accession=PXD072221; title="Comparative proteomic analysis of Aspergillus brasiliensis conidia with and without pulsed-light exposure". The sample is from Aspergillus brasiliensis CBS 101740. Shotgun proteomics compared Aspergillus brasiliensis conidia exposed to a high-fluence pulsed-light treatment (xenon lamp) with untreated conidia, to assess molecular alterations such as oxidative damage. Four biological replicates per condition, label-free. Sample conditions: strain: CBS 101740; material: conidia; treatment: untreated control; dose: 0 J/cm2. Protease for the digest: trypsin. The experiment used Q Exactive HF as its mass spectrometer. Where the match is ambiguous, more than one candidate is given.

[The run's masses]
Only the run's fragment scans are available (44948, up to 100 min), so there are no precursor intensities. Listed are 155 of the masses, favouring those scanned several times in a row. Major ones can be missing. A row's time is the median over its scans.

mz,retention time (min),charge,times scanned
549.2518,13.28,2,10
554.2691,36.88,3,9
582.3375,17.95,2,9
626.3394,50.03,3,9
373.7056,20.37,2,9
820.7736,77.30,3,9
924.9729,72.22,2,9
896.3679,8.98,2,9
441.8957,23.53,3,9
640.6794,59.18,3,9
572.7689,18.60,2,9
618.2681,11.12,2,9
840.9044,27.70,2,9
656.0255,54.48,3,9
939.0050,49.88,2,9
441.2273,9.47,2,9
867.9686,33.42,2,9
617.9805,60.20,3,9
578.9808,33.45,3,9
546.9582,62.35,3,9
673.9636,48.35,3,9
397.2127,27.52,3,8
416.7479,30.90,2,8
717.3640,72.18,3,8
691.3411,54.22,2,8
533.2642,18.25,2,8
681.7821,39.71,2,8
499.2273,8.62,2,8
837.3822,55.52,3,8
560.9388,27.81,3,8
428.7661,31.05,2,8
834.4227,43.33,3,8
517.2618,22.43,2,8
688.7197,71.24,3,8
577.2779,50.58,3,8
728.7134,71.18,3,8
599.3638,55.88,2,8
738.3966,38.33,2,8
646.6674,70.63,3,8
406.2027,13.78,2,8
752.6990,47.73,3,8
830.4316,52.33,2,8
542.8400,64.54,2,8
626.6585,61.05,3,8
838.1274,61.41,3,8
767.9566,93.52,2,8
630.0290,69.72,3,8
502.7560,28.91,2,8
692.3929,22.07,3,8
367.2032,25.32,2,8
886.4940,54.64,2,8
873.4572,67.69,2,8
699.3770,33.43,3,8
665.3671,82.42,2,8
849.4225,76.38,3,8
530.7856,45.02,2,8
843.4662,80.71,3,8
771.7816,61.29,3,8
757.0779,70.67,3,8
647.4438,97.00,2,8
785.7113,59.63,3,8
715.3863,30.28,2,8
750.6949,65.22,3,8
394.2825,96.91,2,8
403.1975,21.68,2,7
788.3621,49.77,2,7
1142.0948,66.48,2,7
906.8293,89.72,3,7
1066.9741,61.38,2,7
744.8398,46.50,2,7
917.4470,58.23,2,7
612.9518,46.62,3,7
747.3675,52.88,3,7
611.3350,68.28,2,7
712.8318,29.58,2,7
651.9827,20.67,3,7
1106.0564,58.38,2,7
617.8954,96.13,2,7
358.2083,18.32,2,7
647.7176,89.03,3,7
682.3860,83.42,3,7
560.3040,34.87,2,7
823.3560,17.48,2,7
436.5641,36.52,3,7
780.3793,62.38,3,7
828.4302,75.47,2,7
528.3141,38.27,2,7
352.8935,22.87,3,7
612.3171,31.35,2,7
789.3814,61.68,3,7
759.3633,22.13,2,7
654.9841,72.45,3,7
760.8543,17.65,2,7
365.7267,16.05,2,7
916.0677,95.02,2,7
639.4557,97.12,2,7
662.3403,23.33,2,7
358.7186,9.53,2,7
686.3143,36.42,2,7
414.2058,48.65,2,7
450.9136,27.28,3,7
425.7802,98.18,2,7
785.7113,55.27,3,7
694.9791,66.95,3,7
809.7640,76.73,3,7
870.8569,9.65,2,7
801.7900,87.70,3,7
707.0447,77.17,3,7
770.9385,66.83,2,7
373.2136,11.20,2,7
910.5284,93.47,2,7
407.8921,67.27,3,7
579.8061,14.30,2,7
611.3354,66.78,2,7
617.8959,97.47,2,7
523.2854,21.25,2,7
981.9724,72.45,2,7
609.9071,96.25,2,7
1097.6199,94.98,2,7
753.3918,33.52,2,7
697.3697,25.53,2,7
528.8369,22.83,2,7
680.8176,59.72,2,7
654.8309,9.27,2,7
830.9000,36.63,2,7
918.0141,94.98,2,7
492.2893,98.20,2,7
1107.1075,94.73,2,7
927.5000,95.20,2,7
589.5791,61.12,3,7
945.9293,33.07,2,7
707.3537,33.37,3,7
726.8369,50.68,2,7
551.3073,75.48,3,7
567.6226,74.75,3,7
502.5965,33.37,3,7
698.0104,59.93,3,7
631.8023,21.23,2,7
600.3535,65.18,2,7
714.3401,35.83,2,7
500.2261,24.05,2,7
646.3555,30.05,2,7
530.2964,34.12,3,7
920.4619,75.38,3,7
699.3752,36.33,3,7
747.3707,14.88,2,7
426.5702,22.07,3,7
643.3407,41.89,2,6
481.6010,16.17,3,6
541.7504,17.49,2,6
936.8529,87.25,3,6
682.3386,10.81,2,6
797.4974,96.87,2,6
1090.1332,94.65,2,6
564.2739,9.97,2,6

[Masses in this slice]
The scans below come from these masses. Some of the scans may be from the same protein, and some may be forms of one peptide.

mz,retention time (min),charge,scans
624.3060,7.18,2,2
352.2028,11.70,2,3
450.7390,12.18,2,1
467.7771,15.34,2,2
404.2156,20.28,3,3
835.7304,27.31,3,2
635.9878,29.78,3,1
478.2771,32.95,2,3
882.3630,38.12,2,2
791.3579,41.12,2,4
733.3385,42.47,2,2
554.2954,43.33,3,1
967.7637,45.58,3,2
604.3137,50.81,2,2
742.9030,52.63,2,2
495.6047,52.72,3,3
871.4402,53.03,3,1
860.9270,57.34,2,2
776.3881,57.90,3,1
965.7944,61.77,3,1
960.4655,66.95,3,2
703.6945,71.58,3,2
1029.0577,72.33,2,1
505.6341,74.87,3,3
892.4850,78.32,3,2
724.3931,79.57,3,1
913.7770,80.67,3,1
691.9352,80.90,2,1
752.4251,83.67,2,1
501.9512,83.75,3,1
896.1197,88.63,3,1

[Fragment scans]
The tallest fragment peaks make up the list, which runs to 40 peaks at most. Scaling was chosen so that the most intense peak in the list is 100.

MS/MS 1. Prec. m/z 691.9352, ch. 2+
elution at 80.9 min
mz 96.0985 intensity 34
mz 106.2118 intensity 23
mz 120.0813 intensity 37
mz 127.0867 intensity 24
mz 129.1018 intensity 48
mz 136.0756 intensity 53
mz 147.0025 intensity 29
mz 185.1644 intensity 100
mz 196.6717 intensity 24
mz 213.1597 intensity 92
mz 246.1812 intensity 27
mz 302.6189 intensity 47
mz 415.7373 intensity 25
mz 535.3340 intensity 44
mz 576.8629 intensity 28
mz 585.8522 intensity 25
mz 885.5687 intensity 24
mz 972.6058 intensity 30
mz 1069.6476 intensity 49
Proposed peptide: VITPSSLVQLVVK
Confidence: fairly high
Source protein: J domain-containing protein (ASPBRDRAFT_443449, A0A1L9URK2)
Ion assignments: y1-H2O (129.1018), a2 (185.1644), b2 (213.1597), y2 (246.1812), y10++ (535.3340), y11-H2O++ (576.8629), y11++ (585.8522), y8 (885.5687), y9 (972.6058), y10 (1069.6476)

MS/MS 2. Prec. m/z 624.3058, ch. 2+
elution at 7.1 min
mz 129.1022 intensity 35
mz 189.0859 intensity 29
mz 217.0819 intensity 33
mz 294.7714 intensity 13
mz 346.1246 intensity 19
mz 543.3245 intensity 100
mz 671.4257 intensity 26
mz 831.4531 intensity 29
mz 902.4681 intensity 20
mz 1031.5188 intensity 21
Proposed peptide: SEEAC(cam)KPLGTR
Confidence: high
Source protein: Glutathione S-transferase omega-like 2 (ASPBRDRAFT_59296, A0A1L9U5A7)
Ion assignments: a2 (189.0859), b2 (217.0819), b3 (346.1246), y5 (543.3245), y6 (671.4257), y7 (831.4531), y9 (1031.5188)

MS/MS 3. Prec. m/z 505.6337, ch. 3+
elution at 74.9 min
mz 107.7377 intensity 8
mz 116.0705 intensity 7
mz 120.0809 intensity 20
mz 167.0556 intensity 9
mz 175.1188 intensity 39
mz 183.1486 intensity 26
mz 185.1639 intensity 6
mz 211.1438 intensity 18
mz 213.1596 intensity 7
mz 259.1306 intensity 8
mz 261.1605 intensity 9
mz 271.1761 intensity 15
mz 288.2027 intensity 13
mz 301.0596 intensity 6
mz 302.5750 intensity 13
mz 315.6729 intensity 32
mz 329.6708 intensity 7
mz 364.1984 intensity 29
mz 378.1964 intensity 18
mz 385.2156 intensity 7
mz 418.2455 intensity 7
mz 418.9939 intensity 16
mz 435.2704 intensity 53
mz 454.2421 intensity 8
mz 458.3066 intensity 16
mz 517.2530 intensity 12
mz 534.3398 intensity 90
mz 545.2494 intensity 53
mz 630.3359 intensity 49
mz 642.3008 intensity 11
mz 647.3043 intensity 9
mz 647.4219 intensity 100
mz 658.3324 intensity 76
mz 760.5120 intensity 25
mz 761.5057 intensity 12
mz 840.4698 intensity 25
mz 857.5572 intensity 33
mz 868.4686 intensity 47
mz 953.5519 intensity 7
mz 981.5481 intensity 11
Proposed peptide: LRDC(cam)LPLIVFIR
Confidence: high
Source protein: 40S ribosomal protein S4 (ASPBRDRAFT_51000, A0A1L9V2R0)
Ion assignments: Imm-F (120.0809), y1 (175.1188), int. LP-CO (183.1486), int. IV-CO (185.1639), int. LP (211.1438), int. IV (213.1596), int. FI (261.1605), y2-NH3 (271.1761), y2 (288.2027), b5++ (329.6708), b6++ (378.1964), b3 (385.2156), y3-NH3 (418.2455), y3 (435.2704), a4 (517.2530), y4 (534.3398), b4 (545.2494), a5 (630.3359), y5 (647.4219), b5 (658.3324), y6 (760.5120), a7 (840.4698), y7 (857.5572), b7 (868.4686), a8 (953.5519), b8 (981.5481)

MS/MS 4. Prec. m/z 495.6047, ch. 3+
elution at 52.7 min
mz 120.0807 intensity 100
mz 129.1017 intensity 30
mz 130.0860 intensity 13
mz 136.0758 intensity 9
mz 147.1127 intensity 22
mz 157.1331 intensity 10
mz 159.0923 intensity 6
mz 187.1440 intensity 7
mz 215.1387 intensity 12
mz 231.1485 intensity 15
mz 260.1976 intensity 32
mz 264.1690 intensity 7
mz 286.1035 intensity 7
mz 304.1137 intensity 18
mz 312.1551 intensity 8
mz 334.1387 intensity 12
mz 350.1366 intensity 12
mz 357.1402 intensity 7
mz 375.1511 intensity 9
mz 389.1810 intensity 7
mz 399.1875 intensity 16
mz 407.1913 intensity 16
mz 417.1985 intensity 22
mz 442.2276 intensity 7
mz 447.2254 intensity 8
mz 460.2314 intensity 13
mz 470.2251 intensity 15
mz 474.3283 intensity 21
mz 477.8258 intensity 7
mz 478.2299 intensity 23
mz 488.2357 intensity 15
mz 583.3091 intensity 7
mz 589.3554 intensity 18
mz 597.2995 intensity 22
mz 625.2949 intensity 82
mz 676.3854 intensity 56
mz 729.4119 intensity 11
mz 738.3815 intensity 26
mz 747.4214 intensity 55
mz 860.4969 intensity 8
Proposed peptide: KYDAFLASDTLIK
Confidence: high
Source protein: FAD/NAD(P)-binding domain-containing protein (ASPBRDRAFT_122481, A0A1L9UQ54)
Ion assignments: Imm-F (120.0807), y1-H2O (129.1017), y1-NH3 (130.0860), Imm-Y (136.0758), y1 (147.1127), y3++ (187.1440), int. TL (215.1387), y2 (260.1976), a2 (264.1690), int. SDT-H2O (286.1035), int. SDT (304.1137), int. DAF (334.1387), int. YDA (350.1366), int. ASDT (375.1511), b3-H2O (389.1810), b3 (407.1913), int. SDTL (417.1985), int. DAFL (447.2254), y4 (474.3283), b4 (478.2299), y5 (589.3554), a5 (597.2995), b5 (625.2949), y6 (676.3854), y7-H2O (729.4119), b6 (738.3815), y7 (747.4214)

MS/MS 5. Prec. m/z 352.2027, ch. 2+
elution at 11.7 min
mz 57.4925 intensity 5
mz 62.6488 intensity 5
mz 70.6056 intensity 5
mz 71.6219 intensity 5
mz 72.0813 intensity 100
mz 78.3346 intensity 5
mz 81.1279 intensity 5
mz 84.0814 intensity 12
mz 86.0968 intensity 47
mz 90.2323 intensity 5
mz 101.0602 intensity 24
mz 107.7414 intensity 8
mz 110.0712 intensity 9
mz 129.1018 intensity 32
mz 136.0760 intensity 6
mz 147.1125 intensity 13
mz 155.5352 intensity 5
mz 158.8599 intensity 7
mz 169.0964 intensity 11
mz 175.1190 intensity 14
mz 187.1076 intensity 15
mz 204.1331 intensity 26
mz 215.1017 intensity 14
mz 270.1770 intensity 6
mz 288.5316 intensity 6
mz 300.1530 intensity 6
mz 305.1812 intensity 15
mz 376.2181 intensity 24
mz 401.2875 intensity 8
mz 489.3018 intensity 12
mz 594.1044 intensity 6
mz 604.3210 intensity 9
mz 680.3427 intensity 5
Proposed peptide: VDIATGK
Confidence: high
Source protein: 40S ribosomal protein S4 (ASPBRDRAFT_51000, A0A1L9V2R0)
Ion assignments: Imm-V (72.0813), Imm-K-NH3 (84.0814), Imm-L/I (86.0968), y1-H2O (129.1018), y1 (147.1125), a2 (187.1076), y2 (204.1331), b2 (215.1017), int. DIA (300.1530), y3 (305.1812), y4 (376.2181), y5 (489.3018)

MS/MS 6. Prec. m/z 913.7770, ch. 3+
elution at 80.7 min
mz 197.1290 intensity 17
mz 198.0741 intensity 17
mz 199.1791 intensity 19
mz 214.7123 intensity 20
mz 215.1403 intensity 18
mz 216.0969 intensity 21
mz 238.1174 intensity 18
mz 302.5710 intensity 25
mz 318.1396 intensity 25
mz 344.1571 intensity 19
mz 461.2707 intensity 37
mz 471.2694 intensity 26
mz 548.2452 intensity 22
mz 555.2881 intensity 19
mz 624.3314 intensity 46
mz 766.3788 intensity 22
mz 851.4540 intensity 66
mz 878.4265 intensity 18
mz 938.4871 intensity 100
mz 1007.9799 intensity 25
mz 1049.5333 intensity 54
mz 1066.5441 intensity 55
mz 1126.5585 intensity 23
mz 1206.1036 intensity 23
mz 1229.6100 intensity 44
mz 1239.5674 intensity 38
Proposed peptide: GPYTFSIGDVSDLGTYQSGGIYSQVK
Confidence: fairly high
Source protein: Glutathione S-transferase omega-like 2 (ASPBRDRAFT_59296, A0A1L9U5A7)
Ion assignments: int. QS (216.0969), b3 (318.1396), y4 (461.2707), b5-H2O (548.2452), y5 (624.3314), b7 (766.3788), y8 (851.4540), y9 (938.4871), y10-NH3 (1049.5333), y10 (1066.5441), y11 (1229.6100), b12 (1239.5674)

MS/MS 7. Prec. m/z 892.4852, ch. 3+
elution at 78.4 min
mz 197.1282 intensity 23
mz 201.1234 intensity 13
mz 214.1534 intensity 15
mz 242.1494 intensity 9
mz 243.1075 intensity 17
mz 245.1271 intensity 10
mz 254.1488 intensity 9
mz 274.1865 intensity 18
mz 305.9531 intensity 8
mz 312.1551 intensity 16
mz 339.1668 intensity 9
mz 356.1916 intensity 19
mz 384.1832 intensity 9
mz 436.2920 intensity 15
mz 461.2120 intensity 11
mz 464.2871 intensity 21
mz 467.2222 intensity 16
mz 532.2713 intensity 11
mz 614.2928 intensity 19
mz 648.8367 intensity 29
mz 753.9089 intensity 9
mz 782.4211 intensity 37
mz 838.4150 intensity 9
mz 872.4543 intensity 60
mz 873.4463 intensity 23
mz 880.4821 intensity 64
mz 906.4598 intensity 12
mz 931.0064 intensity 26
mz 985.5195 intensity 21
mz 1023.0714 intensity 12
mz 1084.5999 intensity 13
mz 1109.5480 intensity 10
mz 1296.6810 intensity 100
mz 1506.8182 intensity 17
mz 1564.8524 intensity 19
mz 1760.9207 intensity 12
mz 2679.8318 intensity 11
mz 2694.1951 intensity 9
Proposed peptide: QINQFAITPVGPLPDVLPKDEEVR
Confidence: high
Source protein: Glutathione S-transferase omega-like 2 (ASPBRDRAFT_59296, A0A1L9U5A7)
Ion assignments: int. PV (197.1282), a2 (214.1534), b2 (242.1494), int. NQ (243.1075), int. PVG (254.1488), y2 (274.1865), int. PDV (312.1551), b3-NH3 (339.1668), b3 (356.1916), int. NQFA (461.2120), int. PVGPL (464.2871), b4-NH3 (467.2222), y4 (532.2713), b5-NH3 (614.2928), y11++ (648.8367), y13++ (753.9089), y14++ (782.4211), y7 (872.4543), y16++ (880.4821), y17++ (931.0064), y8 (985.5195), y19++ (1023.0714), y9 (1084.5999), y11 (1296.6810), y13 (1506.8182)

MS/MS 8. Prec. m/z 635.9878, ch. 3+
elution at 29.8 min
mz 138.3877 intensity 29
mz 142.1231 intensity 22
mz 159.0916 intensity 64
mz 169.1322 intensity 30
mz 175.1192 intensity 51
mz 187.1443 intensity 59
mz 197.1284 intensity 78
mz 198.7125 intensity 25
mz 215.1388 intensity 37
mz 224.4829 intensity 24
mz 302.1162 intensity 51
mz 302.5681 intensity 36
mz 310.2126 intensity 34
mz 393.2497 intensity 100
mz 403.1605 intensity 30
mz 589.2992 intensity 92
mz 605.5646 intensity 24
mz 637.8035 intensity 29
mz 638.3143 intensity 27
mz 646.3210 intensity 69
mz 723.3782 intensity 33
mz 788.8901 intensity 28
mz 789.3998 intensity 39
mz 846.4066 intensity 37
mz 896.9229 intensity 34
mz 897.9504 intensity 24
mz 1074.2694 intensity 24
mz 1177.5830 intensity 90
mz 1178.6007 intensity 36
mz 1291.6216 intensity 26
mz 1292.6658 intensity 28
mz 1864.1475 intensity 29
Proposed peptide: ITDWVNPNDKSGEFKR
Confidence: fairly high
Source protein: Glutathione S-transferase omega-like 2 (ASPBRDRAFT_59296, A0A1L9U5A7)
Ion assignments: Imm-W (159.0916), y1 (175.1192), a2 (187.1443), b2-H2O (197.1284), b2 (215.1388), int. TDW (403.1605), y10++ (589.2992), y11-NH3++ (637.8035), y11++ (646.3210), y6 (723.3782), y13++ (788.8901), y14++ (846.4066), y15++ (896.9229), y10 (1177.5830), y11 (1291.6216)

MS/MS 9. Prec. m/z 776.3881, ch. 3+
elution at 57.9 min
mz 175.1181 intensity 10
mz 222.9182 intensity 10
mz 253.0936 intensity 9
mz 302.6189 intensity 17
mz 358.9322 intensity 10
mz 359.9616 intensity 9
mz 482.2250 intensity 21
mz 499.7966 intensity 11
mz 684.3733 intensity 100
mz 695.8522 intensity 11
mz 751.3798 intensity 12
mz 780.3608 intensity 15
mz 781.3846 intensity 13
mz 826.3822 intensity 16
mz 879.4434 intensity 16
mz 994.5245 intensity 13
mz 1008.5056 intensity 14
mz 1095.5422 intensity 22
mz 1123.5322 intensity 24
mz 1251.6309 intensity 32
Proposed peptide: HDGGFNVVHIKDAIDNTFATR
Confidence: fairly high
Source protein: 40S ribosomal protein S4 (ASPBRDRAFT_51000, A0A1L9V2R0)
Ion assignments: y1 (175.1181), b2 (253.0936), b9++ (482.2250), b13++ (695.8522), y13++ (751.3798), b8 (826.3822), y9 (1008.5056), y20++ (1095.5422), y10 (1123.5322), y11 (1251.6309)

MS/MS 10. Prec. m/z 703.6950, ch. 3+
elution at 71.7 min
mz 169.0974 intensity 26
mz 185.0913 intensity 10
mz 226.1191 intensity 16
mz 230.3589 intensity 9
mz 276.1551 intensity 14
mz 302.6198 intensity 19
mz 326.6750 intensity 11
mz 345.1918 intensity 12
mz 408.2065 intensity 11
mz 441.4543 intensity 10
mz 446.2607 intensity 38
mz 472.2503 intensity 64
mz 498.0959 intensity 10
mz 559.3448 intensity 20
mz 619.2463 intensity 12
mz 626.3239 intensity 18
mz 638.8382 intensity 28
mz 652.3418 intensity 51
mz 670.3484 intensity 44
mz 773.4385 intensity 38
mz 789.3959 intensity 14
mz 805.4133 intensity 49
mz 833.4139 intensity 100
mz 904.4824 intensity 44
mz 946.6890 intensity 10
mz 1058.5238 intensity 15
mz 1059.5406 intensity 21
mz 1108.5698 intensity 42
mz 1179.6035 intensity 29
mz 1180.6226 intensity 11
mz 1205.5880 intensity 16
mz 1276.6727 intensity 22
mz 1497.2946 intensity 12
Proposed peptide: VRTDPTYPAGFMDVIGIEK
Confidence: high
Source protein: 40S ribosomal protein S4 (ASPBRDRAFT_51000, A0A1L9V2R0)
Ion assignments: int. PA (169.0974), int. PAG (226.1191), y2 (276.1551), b6-H2O++ (326.6750), b7-H2O++ (408.2065), y4 (446.2607), b4 (472.2503), y5 (559.3448), y12++ (638.8382), b6-H2O (652.3418), b6 (670.3484), y7 (773.4385), b7 (833.4139), y8 (904.4824), b10 (1058.5238), y10 (1108.5698), y11 (1179.6035), b11 (1205.5880)

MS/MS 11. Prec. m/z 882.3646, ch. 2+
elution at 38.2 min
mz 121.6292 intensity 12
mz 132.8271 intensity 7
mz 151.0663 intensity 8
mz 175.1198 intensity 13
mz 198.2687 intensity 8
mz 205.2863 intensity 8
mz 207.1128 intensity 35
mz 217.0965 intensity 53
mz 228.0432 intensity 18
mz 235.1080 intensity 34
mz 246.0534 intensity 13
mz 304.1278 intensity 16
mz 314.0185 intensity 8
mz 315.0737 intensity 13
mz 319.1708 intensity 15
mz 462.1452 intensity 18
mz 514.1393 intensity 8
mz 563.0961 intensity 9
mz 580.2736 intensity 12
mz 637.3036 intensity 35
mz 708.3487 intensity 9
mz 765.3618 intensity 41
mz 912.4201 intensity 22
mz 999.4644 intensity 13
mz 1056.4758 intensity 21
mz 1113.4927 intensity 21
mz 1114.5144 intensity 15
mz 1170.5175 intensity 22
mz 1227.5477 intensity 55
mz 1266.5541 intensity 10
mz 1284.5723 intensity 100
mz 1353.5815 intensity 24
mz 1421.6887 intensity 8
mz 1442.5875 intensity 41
Proposed peptide: unidentified

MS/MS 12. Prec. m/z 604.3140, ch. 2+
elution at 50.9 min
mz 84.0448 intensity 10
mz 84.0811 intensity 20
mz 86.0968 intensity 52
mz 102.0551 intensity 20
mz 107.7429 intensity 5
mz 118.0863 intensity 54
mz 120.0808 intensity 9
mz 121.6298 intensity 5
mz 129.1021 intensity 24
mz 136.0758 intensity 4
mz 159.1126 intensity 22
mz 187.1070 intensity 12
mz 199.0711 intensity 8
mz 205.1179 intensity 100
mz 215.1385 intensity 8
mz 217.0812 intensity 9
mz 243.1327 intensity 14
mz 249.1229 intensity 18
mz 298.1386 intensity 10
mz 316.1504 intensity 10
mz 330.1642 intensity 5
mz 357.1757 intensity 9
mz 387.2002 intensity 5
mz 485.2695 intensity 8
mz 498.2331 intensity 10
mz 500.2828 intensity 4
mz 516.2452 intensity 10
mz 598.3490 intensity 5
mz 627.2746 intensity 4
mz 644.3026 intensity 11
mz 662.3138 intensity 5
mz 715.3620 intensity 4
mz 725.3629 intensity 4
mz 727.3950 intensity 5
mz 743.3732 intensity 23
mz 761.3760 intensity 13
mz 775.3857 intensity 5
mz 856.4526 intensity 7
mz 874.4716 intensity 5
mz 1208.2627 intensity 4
Proposed peptide: EFKEQVLESV
Confidence: high
Source protein: Small ribosomal subunit protein eS1 (RPS1, A0A1L9UAU6)
Ion assignments: Imm-E-H2O (84.0448), Imm-K-NH3 (84.0811), Imm-L/I (86.0968), a1 (102.0551), y1 (118.0863), Imm-F (120.0808), y2-H2O (187.1070), int. ES-H2O (199.0711), y2 (205.1179), int. LE-CO (215.1385), int. ES (217.0812), int. LE (243.1327), a2 (249.1229), y3-H2O (316.1504), int. LES (330.1642), int. EQV (357.1757), b3-H2O (387.2002), int. KEQV (485.2695), b4-H2O (516.2452), b5-H2O (644.3026), b5 (662.3138), b6-H2O (743.3732), b6 (761.3760), b7-H2O (856.4526), b7 (874.4716)

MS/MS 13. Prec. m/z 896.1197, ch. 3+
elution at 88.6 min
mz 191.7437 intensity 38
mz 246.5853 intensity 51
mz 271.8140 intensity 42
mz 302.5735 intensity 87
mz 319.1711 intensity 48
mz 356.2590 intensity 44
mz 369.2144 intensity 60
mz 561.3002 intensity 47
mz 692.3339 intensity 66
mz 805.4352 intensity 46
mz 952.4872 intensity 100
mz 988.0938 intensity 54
Proposed peptide: TALTILSQATADSEQGFFLMIEGSR
Confidence: low
Source protein: Alkaline phosphatase (ASPBRDRAFT_195460, A0A1L9UM83), if the peptide is right
Ion assignments: y3 (319.1711), b4-H2O (369.2144), y5 (561.3002), y6 (692.3339), y7 (805.4352), y8 (952.4872)

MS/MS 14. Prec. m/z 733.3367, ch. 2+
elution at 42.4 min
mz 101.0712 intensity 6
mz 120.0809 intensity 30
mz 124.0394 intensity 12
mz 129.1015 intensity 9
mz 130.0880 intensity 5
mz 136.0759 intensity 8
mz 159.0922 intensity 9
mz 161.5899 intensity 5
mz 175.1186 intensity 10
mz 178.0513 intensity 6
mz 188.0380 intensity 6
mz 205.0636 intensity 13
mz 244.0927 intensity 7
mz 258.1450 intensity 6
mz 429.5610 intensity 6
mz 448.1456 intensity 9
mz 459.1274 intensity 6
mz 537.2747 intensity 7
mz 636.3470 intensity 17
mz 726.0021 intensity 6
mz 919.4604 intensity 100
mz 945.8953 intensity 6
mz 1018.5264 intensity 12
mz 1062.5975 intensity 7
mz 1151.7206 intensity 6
Proposed peptide: GM(ox)QDVPADVAFGSR
Confidence: fairly high
Source protein: Dolichyl-phosphate-mannose--protein mannosyltransferase (ASPBRDRAFT_191517, A0A1L9V2X0)
Ion assignments: Imm-Q (101.0712), Imm-F (120.0809), y1 (175.1186), b2 (205.0636), int. QD (244.0927), b4 (448.1456), y5 (537.2747), y6 (636.3470), y9 (919.4604), y10 (1018.5264)

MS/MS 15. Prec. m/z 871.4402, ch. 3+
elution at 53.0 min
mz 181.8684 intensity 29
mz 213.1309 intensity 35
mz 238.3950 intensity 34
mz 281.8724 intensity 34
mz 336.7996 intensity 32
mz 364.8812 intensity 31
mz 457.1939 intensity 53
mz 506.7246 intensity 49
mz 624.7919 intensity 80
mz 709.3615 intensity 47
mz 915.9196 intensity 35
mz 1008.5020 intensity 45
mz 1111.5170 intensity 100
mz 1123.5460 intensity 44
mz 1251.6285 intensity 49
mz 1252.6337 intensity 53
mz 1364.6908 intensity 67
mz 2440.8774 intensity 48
Compared with scan 9, this peptide measures about 285.16 Da heavier. Shared peaks include scan 9's y9, y10 and y11. Moved by the same mass, divided by the ion's charge: scan 9's b8 to 1111.5170 (b10 here), b9++ to 624.7919 (b11++ here).
Proposed peptide: ERHDGGFNVVHIKDAIDNTFATR
Confidence: fairly high
Source protein: 40S ribosomal protein S4 (ASPBRDRAFT_51000, A0A1L9V2R0)
Ion assignments: b8++ (457.1939), b9++ (506.7246), b11++ (624.7919), y6 (709.3615), y9 (1008.5020), b10 (1111.5170), y10 (1123.5460), y11 (1251.6285), y11 isotope (1252.6337), y12 (1364.6908)

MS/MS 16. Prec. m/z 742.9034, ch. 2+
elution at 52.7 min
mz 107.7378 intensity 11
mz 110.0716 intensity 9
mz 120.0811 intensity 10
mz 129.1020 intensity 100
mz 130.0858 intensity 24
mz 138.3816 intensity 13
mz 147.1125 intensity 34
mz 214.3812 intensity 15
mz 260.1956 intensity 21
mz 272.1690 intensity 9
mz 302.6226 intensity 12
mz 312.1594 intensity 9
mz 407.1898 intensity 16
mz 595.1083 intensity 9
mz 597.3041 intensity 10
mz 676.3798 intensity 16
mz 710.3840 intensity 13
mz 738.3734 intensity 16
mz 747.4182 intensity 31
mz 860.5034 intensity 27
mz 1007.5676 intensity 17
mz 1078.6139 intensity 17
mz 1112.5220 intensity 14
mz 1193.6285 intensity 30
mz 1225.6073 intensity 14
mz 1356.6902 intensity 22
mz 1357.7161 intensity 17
Same neutral mass as scan 4, in a different charge state and at about the same time. The peaks in common include scan 4's b3, b6, y1, y2, y6 and y7.
Proposed peptide: KYDAFLASDTLIK
Confidence: high
Source protein: FAD/NAD(P)-binding domain-containing protein (ASPBRDRAFT_122481, A0A1L9UQ54)
Ion assignments: Imm-F (120.0811), y1-H2O (129.1020), y1-NH3 (130.0858), y1 (147.1125), y2 (260.1956), b3 (407.1898), y6 (676.3798), a6 (710.3840), b6 (738.3734), y7 (747.4182), y8 (860.5034), y9 (1007.5676), y10 (1078.6139), b10 (1112.5220), y11 (1193.6285), b11 (1225.6073), y12 (1356.6902)

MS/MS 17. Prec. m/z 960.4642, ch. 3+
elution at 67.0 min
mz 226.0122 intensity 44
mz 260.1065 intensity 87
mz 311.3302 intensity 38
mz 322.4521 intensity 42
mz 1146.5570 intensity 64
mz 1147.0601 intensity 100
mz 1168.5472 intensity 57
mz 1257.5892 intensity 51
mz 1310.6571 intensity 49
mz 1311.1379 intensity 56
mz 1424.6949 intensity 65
Proposed peptide: MQVDNPQETVEAIKQGEIDESLYSR
Confidence: low
Source protein: Glutathione S-transferase omega-like 2 (ASPBRDRAFT_59296, A0A1L9U5A7), if the peptide is right
Ion assignments: b2 (260.1065), y20++ (1146.5570), y20++ isotope (1147.0601), y10 (1168.5472), y23++ (1310.6571), y12 (1424.6949)

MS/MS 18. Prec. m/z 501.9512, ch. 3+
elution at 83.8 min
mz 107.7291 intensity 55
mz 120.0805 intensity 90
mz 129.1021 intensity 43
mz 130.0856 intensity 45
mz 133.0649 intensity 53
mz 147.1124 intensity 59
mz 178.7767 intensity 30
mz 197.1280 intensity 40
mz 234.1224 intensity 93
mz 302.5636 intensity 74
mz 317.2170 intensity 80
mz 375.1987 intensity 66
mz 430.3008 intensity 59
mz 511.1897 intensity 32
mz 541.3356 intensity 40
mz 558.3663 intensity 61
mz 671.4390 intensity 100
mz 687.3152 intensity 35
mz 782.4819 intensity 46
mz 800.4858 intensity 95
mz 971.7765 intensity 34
Proposed peptide: NFLETVELQIGLK
Confidence: high
Source protein: FAD/NAD(P)-binding domain-containing protein (ASPBRDRAFT_122481, A0A1L9UQ54)
Ion assignments: Imm-F (120.0805), y1-H2O (129.1021), y1-NH3 (130.0856), y1 (147.1124), a2 (234.1224), y3 (317.2170), b3 (375.1987), y4 (430.3008), y5-NH3 (541.3356), y6 (671.4390), y7-H2O (782.4819), y7 (800.4858)

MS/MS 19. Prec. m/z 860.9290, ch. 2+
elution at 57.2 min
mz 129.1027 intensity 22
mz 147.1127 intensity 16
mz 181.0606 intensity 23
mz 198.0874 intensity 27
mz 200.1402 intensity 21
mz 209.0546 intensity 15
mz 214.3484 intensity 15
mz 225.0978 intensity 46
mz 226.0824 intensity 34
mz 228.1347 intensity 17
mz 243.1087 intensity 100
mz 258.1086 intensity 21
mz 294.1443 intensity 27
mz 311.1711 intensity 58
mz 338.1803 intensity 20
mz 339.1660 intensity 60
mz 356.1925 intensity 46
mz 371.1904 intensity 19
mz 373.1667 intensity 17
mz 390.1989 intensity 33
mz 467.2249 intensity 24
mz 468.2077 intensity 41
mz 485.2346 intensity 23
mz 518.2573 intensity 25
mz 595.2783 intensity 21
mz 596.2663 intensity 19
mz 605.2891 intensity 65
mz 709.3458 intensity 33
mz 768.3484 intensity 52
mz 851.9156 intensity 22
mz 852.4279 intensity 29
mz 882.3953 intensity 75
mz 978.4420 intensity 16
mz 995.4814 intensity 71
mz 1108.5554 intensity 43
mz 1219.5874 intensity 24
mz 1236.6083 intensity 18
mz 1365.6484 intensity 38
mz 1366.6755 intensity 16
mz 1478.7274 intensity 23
Proposed peptide: QNIEQLLNYSQNEK
Confidence: high
Source protein: FAD/NAD(P)-binding domain-containing protein (ASPBRDRAFT_122481, A0A1L9UQ54)
Ion assignments: y1-H2O (129.1027), y1 (147.1127), int. NI-CO (200.1402), b2-H2O (225.0978), b2-NH3 (226.0824), int. NI (228.1347), b2 (243.1087), int. EQ (258.1086), b3-H2O (338.1803), b3-NH3 (339.1660), b3 (356.1925), int. IEQ (371.1904), y3-NH3 (373.1667), y3 (390.1989), b4-H2O (467.2249), b4-NH3 (468.2077), b4 (485.2346), y4 (518.2573), b5-H2O (595.2783), b5-NH3 (596.2663), y5 (605.2891), b6-NH3 (709.3458), y6 (768.3484), precursor-H2O++ (851.9156), y7 (882.3953), y8-NH3 (978.4420), y8 (995.4814), y9 (1108.5554), y10-NH3 (1219.5874), y10 (1236.6083), y11 (1365.6484)

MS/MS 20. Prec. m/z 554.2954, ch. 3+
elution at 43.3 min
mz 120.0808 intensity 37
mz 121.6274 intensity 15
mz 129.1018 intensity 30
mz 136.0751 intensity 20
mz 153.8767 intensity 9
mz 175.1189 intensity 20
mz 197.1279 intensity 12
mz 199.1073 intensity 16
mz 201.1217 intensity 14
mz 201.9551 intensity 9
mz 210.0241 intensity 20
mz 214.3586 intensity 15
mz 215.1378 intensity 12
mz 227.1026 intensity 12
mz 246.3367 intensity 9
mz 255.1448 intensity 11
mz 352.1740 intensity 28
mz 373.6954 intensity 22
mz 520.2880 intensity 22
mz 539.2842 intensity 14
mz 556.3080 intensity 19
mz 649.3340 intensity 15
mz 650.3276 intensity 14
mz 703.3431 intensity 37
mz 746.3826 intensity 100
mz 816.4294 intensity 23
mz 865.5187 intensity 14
Proposed peptide: KVVDNM(ox)IVPEFTPR
Confidence: high
Source protein: Glutathione S-transferase omega-like 2 (ASPBRDRAFT_59296, A0A1L9U5A7)
Ion assignments: Imm-F (120.0808), y1 (175.1189), int. VP (197.1279), int. TP (199.1073), int. PE (227.1026), y2-NH3 (255.1448), b6++ (352.1740), y6++ (373.6954), y4 (520.2880), b5-NH3 (539.2842), b5 (556.3080), y5 (649.3340), b6 (703.3431), y6 (746.3826), b7 (816.4294)

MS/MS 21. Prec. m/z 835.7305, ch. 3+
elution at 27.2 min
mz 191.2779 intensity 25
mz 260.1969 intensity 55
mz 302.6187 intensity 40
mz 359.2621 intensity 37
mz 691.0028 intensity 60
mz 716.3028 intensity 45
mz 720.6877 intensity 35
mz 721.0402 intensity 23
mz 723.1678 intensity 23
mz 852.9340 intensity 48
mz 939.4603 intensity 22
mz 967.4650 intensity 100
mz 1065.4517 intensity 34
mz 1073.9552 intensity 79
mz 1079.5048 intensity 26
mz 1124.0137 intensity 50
Proposed peptide: FAESHGGDLPRPHNDSDAQDVLK
Confidence: low
Source protein: Glutathione S-transferase omega-like 2 (ASPBRDRAFT_59296, A0A1L9U5A7), if the peptide is right
Ion assignments: y2 (260.1969), y3 (359.2621), y15++ (852.9340), y18++ (967.4650), b20-NH3++ (1065.4517), b20++ (1073.9552), y20++ (1079.5048)

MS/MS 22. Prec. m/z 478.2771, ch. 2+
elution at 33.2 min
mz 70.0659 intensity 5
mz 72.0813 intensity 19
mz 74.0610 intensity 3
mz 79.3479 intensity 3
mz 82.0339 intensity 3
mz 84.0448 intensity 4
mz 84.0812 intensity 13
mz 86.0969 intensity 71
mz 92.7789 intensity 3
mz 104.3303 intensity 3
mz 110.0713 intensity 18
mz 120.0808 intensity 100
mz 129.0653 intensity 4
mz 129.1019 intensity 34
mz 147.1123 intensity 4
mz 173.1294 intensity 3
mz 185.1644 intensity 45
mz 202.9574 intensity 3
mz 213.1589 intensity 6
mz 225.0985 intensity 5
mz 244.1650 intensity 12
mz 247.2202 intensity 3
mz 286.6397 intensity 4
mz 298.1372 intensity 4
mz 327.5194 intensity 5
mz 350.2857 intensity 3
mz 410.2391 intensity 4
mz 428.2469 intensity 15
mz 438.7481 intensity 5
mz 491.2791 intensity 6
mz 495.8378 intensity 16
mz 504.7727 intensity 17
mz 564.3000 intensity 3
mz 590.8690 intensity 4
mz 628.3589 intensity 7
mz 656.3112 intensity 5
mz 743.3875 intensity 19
Proposed peptide: LVDSLPSPK
Confidence: high
Source protein: Glutathione S-transferase omega-like 2 (ASPBRDRAFT_59296, A0A1L9U5A7)
Ion assignments: Imm-P (70.0659), Imm-V (72.0813), Imm-K-NH3 (84.0812), Imm-L/I (86.0969), y1-H2O (129.1019), y1 (147.1123), a2 (185.1644), b2 (213.1589), y2 (244.1650), y4-H2O (410.2391), y4 (428.2469), y6 (628.3589), y7 (743.3875)

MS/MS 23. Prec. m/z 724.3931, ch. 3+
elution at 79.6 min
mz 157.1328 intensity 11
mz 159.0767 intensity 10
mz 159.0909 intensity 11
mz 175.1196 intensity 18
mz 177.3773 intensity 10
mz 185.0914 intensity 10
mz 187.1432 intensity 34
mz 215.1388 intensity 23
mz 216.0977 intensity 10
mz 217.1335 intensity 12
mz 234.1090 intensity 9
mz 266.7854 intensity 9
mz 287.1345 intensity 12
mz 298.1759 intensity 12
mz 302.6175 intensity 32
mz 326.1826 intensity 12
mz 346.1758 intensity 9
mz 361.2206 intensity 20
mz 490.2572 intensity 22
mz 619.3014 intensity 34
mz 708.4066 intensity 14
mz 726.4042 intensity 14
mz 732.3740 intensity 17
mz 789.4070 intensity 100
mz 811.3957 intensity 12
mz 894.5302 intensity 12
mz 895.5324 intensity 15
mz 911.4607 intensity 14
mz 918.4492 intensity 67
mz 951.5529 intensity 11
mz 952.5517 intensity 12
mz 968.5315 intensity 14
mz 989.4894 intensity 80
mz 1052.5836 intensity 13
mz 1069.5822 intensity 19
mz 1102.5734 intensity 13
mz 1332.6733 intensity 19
Proposed peptide: TIKPGQTLTEIAEGIEESVR
Confidence: high
Source protein: Methionine aminopeptidase 2 (ASPBRDRAFT_66336, A0A1L9UIE1)
Ion assignments: y1 (175.1196), a2 (187.1432), b2 (215.1388), int. GQT (287.1345), y3 (361.2206), y4 (490.2572), y5 (619.3014), b7-H2O (708.4066), b7 (726.4042), y7 (789.4070), y8 (918.4492), y9 (989.4894), b10 (1069.5822), y10 (1102.5734), y12 (1332.6733)

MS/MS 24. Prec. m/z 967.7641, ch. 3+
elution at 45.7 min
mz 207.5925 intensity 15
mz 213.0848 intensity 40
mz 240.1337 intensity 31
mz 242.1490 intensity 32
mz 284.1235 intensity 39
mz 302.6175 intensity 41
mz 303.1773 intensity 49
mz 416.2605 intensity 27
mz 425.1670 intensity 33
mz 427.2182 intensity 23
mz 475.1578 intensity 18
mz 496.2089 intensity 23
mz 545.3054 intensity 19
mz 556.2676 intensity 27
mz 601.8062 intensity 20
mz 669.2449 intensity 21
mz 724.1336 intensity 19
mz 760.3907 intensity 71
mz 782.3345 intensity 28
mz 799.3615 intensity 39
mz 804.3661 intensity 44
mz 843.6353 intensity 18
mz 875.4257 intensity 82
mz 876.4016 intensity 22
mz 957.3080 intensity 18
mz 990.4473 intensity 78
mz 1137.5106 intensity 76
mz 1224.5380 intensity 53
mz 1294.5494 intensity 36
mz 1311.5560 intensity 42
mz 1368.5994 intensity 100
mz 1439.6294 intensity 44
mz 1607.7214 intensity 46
Proposed peptide: IQANENEPDPDAPAAGSSFDDSQEIQR
Confidence: high
Source protein: Glutathione S-transferase omega-like 2 (ASPBRDRAFT_59296, A0A1L9U5A7)
Ion assignments: int. PD (213.0848), int. APA (240.1337), b2 (242.1490), int. PDA (284.1235), y2 (303.1773), y3 (416.2605), int. PDPD (425.1670), y4 (545.3054), b5 (556.2676), y6 (760.3907), b7-NH3 (782.3345), b7 (799.3615), y15++ (804.3661), y7 (875.4257), y8 (990.4473), y9 (1137.5106), y10 (1224.5380), b12 (1294.5494), y11 (1311.5560), y12 (1368.5994), y13 (1439.6294), y15 (1607.7214)

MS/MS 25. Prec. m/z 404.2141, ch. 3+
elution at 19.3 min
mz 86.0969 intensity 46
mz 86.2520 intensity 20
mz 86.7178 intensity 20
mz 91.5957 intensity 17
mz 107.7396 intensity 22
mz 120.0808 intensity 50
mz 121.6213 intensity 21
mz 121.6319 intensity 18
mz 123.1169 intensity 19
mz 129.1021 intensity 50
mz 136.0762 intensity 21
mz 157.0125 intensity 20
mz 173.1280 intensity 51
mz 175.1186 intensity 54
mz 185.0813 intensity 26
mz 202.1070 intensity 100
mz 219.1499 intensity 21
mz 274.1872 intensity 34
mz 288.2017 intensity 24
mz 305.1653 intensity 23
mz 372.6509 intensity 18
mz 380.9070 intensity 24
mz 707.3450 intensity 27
Proposed peptide: no confident match

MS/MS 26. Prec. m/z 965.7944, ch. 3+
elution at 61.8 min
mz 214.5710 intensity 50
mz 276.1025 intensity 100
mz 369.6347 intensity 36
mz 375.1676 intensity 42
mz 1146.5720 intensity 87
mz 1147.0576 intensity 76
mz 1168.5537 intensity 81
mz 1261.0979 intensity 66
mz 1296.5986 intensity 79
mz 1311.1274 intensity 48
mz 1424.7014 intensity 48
Proposed peptide: M(ox)QVDNPQETVEAIKQGEIDESLYSR
Confidence: fairly high
Source protein: Glutathione S-transferase omega-like 2 (ASPBRDRAFT_59296, A0A1L9U5A7)
Ion assignments: b2 (276.1025), b3 (375.1676), y20++ (1146.5720), y10 (1168.5537), y22++ (1261.0979), y11 (1296.5986), y12 (1424.7014)

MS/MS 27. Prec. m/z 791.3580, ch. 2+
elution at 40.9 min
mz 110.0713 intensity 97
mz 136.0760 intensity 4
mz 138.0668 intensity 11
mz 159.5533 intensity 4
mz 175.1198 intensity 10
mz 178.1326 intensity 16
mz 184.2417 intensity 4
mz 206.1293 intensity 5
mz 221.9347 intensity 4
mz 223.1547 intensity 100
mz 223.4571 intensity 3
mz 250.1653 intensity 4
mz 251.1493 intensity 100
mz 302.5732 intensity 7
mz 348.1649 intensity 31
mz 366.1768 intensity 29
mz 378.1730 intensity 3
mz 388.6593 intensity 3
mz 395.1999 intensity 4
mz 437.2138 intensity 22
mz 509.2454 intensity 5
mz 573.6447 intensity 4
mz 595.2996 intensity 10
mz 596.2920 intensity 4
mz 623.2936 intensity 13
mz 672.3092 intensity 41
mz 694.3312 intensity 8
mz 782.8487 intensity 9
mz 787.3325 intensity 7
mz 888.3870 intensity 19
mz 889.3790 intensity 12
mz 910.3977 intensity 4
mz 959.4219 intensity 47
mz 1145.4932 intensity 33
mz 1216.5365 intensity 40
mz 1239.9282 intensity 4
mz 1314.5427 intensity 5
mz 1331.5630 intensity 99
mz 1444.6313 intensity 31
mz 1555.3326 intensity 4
Proposed peptide: HLDAWATDYNGYR
Confidence: high
Source protein: Jacalin-type lectin domain-containing protein (ASPBRDRAFT_59581, A0A1L9U538)
Ion assignments: Imm-H (110.0713), Imm-Y (136.0760), y1 (175.1198), a2 (223.1547), b2 (251.1493), b3-H2O (348.1649), b3 (366.1768), y3-NH3 (378.1730), y3 (395.1999), b4 (437.2138), y4 (509.2454), a5 (595.2996), b5 (623.2936), y5 (672.3092), b6 (694.3312), precursor-NH3++ (782.8487), y6 (787.3325), y7 (888.3870), b8 (910.3977), y8 (959.4219), y9 (1145.4932), y10 (1216.5365), y11-NH3 (1314.5427), y11 (1331.5630), y12 (1444.6313)

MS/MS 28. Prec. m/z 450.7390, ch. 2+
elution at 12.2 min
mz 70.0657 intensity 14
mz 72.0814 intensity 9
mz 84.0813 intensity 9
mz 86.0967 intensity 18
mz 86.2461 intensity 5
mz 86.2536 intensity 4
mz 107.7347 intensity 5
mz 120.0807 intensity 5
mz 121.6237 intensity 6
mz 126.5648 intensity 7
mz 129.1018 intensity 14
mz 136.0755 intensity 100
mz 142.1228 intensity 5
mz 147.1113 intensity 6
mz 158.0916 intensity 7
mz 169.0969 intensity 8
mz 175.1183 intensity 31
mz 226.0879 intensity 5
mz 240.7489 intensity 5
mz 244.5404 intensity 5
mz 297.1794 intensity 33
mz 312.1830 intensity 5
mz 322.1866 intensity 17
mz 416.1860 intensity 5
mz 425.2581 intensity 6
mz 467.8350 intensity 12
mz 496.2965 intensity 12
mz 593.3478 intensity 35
Proposed peptide: SGYPAIHR
Confidence: high
Source protein: Glutathione S-transferase omega-like 2 (ASPBRDRAFT_59296, A0A1L9U5A7)
Ion assignments: Imm-P (70.0657), Imm-L/I (86.0967), Imm-Y (136.0755), y1-NH3 (158.0916), int. PA (169.0969), y1 (175.1183), y5++ (297.1794), y2 (312.1830), int. AIH (322.1866), y3 (425.2581), y4 (496.2965), y5 (593.3478)

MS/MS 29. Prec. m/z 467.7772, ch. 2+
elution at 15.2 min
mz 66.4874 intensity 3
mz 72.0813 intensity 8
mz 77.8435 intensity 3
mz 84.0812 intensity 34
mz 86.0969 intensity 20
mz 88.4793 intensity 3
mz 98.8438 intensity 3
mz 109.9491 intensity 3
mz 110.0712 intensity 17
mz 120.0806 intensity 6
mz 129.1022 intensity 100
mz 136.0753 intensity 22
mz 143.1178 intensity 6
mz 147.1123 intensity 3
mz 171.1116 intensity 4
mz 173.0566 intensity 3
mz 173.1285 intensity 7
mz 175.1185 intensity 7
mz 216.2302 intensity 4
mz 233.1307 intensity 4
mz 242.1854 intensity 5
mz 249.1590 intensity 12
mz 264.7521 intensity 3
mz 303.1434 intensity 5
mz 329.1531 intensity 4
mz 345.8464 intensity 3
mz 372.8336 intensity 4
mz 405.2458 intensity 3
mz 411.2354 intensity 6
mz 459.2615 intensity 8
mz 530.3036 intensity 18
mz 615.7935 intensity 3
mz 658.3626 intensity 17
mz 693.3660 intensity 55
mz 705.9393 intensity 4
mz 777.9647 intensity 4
Proposed peptide: LKYALNGR
Confidence: high
Source protein: 40S ribosomal protein S4 (ASPBRDRAFT_51000, A0A1L9V2R0)
Ion assignments: Imm-K-NH3 (84.0812), Imm-L/I (86.0969), Imm-Y (136.0753), y1 (175.1185), b2 (242.1854), y3-NH3 (329.1531), b3 (405.2458), y7++ (411.2354), y4 (459.2615), y5 (530.3036), y6 (693.3660)

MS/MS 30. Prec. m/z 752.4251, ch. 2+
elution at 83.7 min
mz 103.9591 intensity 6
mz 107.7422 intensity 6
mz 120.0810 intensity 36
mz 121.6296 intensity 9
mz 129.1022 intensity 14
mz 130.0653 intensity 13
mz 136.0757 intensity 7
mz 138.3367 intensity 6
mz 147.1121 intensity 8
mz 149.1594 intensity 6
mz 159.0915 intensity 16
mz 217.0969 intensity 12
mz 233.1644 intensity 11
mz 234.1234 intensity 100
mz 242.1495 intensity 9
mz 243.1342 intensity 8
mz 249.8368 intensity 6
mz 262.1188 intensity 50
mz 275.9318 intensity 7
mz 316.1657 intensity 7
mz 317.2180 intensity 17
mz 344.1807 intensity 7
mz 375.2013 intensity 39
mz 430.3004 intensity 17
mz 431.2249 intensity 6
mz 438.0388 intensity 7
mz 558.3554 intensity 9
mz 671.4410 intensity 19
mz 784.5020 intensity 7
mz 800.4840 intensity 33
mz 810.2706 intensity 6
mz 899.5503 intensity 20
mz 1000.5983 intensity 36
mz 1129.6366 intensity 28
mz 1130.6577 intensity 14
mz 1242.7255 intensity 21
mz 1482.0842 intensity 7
Same neutral mass as scan 18, in a different charge state and at about the same time. The peaks in common include scan 18's b3, y1, y3, y4, y6 and y7.
Proposed peptide: NFLETVELQIGLK
Confidence: high
Source protein: FAD/NAD(P)-binding domain-containing protein (ASPBRDRAFT_122481, A0A1L9UQ54)
Ion assignments: Imm-F (120.0810), y1-H2O (129.1022), y1 (147.1121), a2 (234.1234), int. LQ (242.1495), int. LE (243.1342), b2 (262.1188), y3 (317.2180), int. LET (344.1807), b3 (375.2013), y4 (430.3004), y5 (558.3554), y6 (671.4410), y7 (800.4840), y8 (899.5503), y9 (1000.5983), y10 (1129.6366), y11 (1242.7255)

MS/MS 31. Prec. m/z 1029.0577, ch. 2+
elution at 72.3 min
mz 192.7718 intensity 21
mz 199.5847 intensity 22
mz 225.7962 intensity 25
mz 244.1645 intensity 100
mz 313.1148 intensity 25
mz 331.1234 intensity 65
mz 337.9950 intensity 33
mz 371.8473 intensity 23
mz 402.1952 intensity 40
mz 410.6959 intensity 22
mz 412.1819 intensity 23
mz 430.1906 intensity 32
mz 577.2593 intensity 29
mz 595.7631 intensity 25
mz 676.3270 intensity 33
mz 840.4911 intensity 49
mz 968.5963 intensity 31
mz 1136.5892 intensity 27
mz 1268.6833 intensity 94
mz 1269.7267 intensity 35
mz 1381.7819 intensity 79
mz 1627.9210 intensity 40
Proposed peptide: ESNVFVIGQDKPWISLPK
Confidence: fairly high
Source protein: 40S ribosomal protein S4 (ASPBRDRAFT_51000, A0A1L9V2R0)
Ion assignments: y2 (244.1645), b3-H2O (313.1148), b3 (331.1234), a4 (402.1952), b4-H2O (412.1819), b4 (430.1906), b5 (577.2593), b6 (676.3270), y7 (840.4911), y8 (968.5963), y11 (1268.6833), y12 (1381.7819), y14 (1627.9210)

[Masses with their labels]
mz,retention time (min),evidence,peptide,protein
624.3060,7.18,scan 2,SEEAC(cam)KPLGTR,Glutathione S-transferase omega-like 2 (A0A1L9U5A7)
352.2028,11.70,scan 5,VDIATGK,40S ribosomal protein S4 (A0A1L9V2R0)
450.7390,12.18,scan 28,SGYPAIHR,Glutathione S-transferase omega-like 2 (A0A1L9U5A7)
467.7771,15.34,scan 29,LKYALNGR,40S ribosomal protein S4 (A0A1L9V2R0)
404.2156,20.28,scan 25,no label,-
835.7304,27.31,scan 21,FAESHGGDLPRPHNDSDAQDVLK (uncertain),"Glutathione S-transferase omega-like 2 (A0A1L9U5A7), if the peptide is right"
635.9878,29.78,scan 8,ITDWVNPNDKSGEFKR,Glutathione S-transferase omega-like 2 (A0A1L9U5A7)
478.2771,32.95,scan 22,LVDSLPSPK,Glutathione S-transferase omega-like 2 (A0A1L9U5A7)
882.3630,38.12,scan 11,no label,-
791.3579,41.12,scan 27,HLDAWATDYNGYR,Jacalin-type lectin domain-containing protein (A0A1L9U538)
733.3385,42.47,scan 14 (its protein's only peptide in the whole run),GM(ox)QDVPADVAFGSR,Dolichyl-phosphate-mannose--protein mannosyltransferase (A0A1L9V2X0) (rests on one peptide)
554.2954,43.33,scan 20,KVVDNM(ox)IVPEFTPR,Glutathione S-transferase omega-like 2 (A0A1L9U5A7)
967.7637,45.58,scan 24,IQANENEPDPDAPAAGSSFDDSQEIQR,Glutathione S-transferase omega-like 2 (A0A1L9U5A7)
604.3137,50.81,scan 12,EFKEQVLESV,RPS1
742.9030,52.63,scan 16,KYDAFLASDTLIK,FAD/NAD(P)-binding domain-containing protein (A0A1L9UQ54)
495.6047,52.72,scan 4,KYDAFLASDTLIK,FAD/NAD(P)-binding domain-containing protein (A0A1L9UQ54)
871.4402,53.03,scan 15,ERHDGGFNVVHIKDAIDNTFATR,40S ribosomal protein S4 (A0A1L9V2R0)
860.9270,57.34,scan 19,QNIEQLLNYSQNEK,FAD/NAD(P)-binding domain-containing protein (A0A1L9UQ54)
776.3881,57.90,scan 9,HDGGFNVVHIKDAIDNTFATR,40S ribosomal protein S4 (A0A1L9V2R0)
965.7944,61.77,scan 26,M(ox)QVDNPQETVEAIKQGEIDESLYSR,Glutathione S-transferase omega-like 2 (A0A1L9U5A7)
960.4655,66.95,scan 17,MQVDNPQETVEAIKQGEIDESLYSR (uncertain),"Glutathione S-transferase omega-like 2 (A0A1L9U5A7), if the peptide is right"
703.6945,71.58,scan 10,VRTDPTYPAGFMDVIGIEK,40S ribosomal protein S4 (A0A1L9V2R0)
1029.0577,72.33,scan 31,ESNVFVIGQDKPWISLPK,40S ribosomal protein S4 (A0A1L9V2R0)
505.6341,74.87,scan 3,LRDC(cam)LPLIVFIR,40S ribosomal protein S4 (A0A1L9V2R0)
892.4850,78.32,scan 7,QINQFAITPVGPLPDVLPKDEEVR,Glutathione S-transferase omega-like 2 (A0A1L9U5A7)
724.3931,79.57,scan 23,TIKPGQTLTEIAEGIEESVR,Methionine aminopeptidase 2 (A0A1L9UIE1)
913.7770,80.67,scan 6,GPYTFSIGDVSDLGTYQSGGIYSQVK,Glutathione S-transferase omega-like 2 (A0A1L9U5A7)
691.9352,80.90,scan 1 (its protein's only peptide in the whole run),VITPSSLVQLVVK,J domain-containing protein (A0A1L9URK2) (rests on one peptide)
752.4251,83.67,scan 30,NFLETVELQIGLK,FAD/NAD(P)-binding domain-containing protein (A0A1L9UQ54)
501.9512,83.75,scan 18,NFLETVELQIGLK,FAD/NAD(P)-binding domain-containing protein (A0A1L9UQ54)
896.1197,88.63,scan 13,TALTILSQATADSEQGFFLMIEGSR (uncertain),"Alkaline phosphatase (A0A1L9UM83), if the peptide is right"

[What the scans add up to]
- Scans 2, 6, 7, 8, 20, 22, 24, 26 and 28: 9 peptides of Glutathione S-transferase omega-like 2 (ASPBRDRAFT_59296, A0A1L9U5A7). These scans cover residues 1-25, 240-265, 406-416, 757-770, 775-810, 1120-1135, 1381-1388 and 1419-1442 of its 1447 residues. Scans 17 and 21 may belong here too.
- Scans 3, 5, 9, 10, 15, 29 and 31: 7 peptides of 40S ribosomal protein S4 (ASPBRDRAFT_51000, A0A1L9V2R0). These scans cover residues 38-49, 52-59, 76-94, 162-168 and 199-239 of its 258 residues.
- Scans 4, 16, 18, 19 and 30: 3 peptides of FAD/NAD(P)-binding domain-containing protein (ASPBRDRAFT_122481, A0A1L9UQ54). These scans cover residues 648-661, 664-676 and 743-755 of its 854 residues.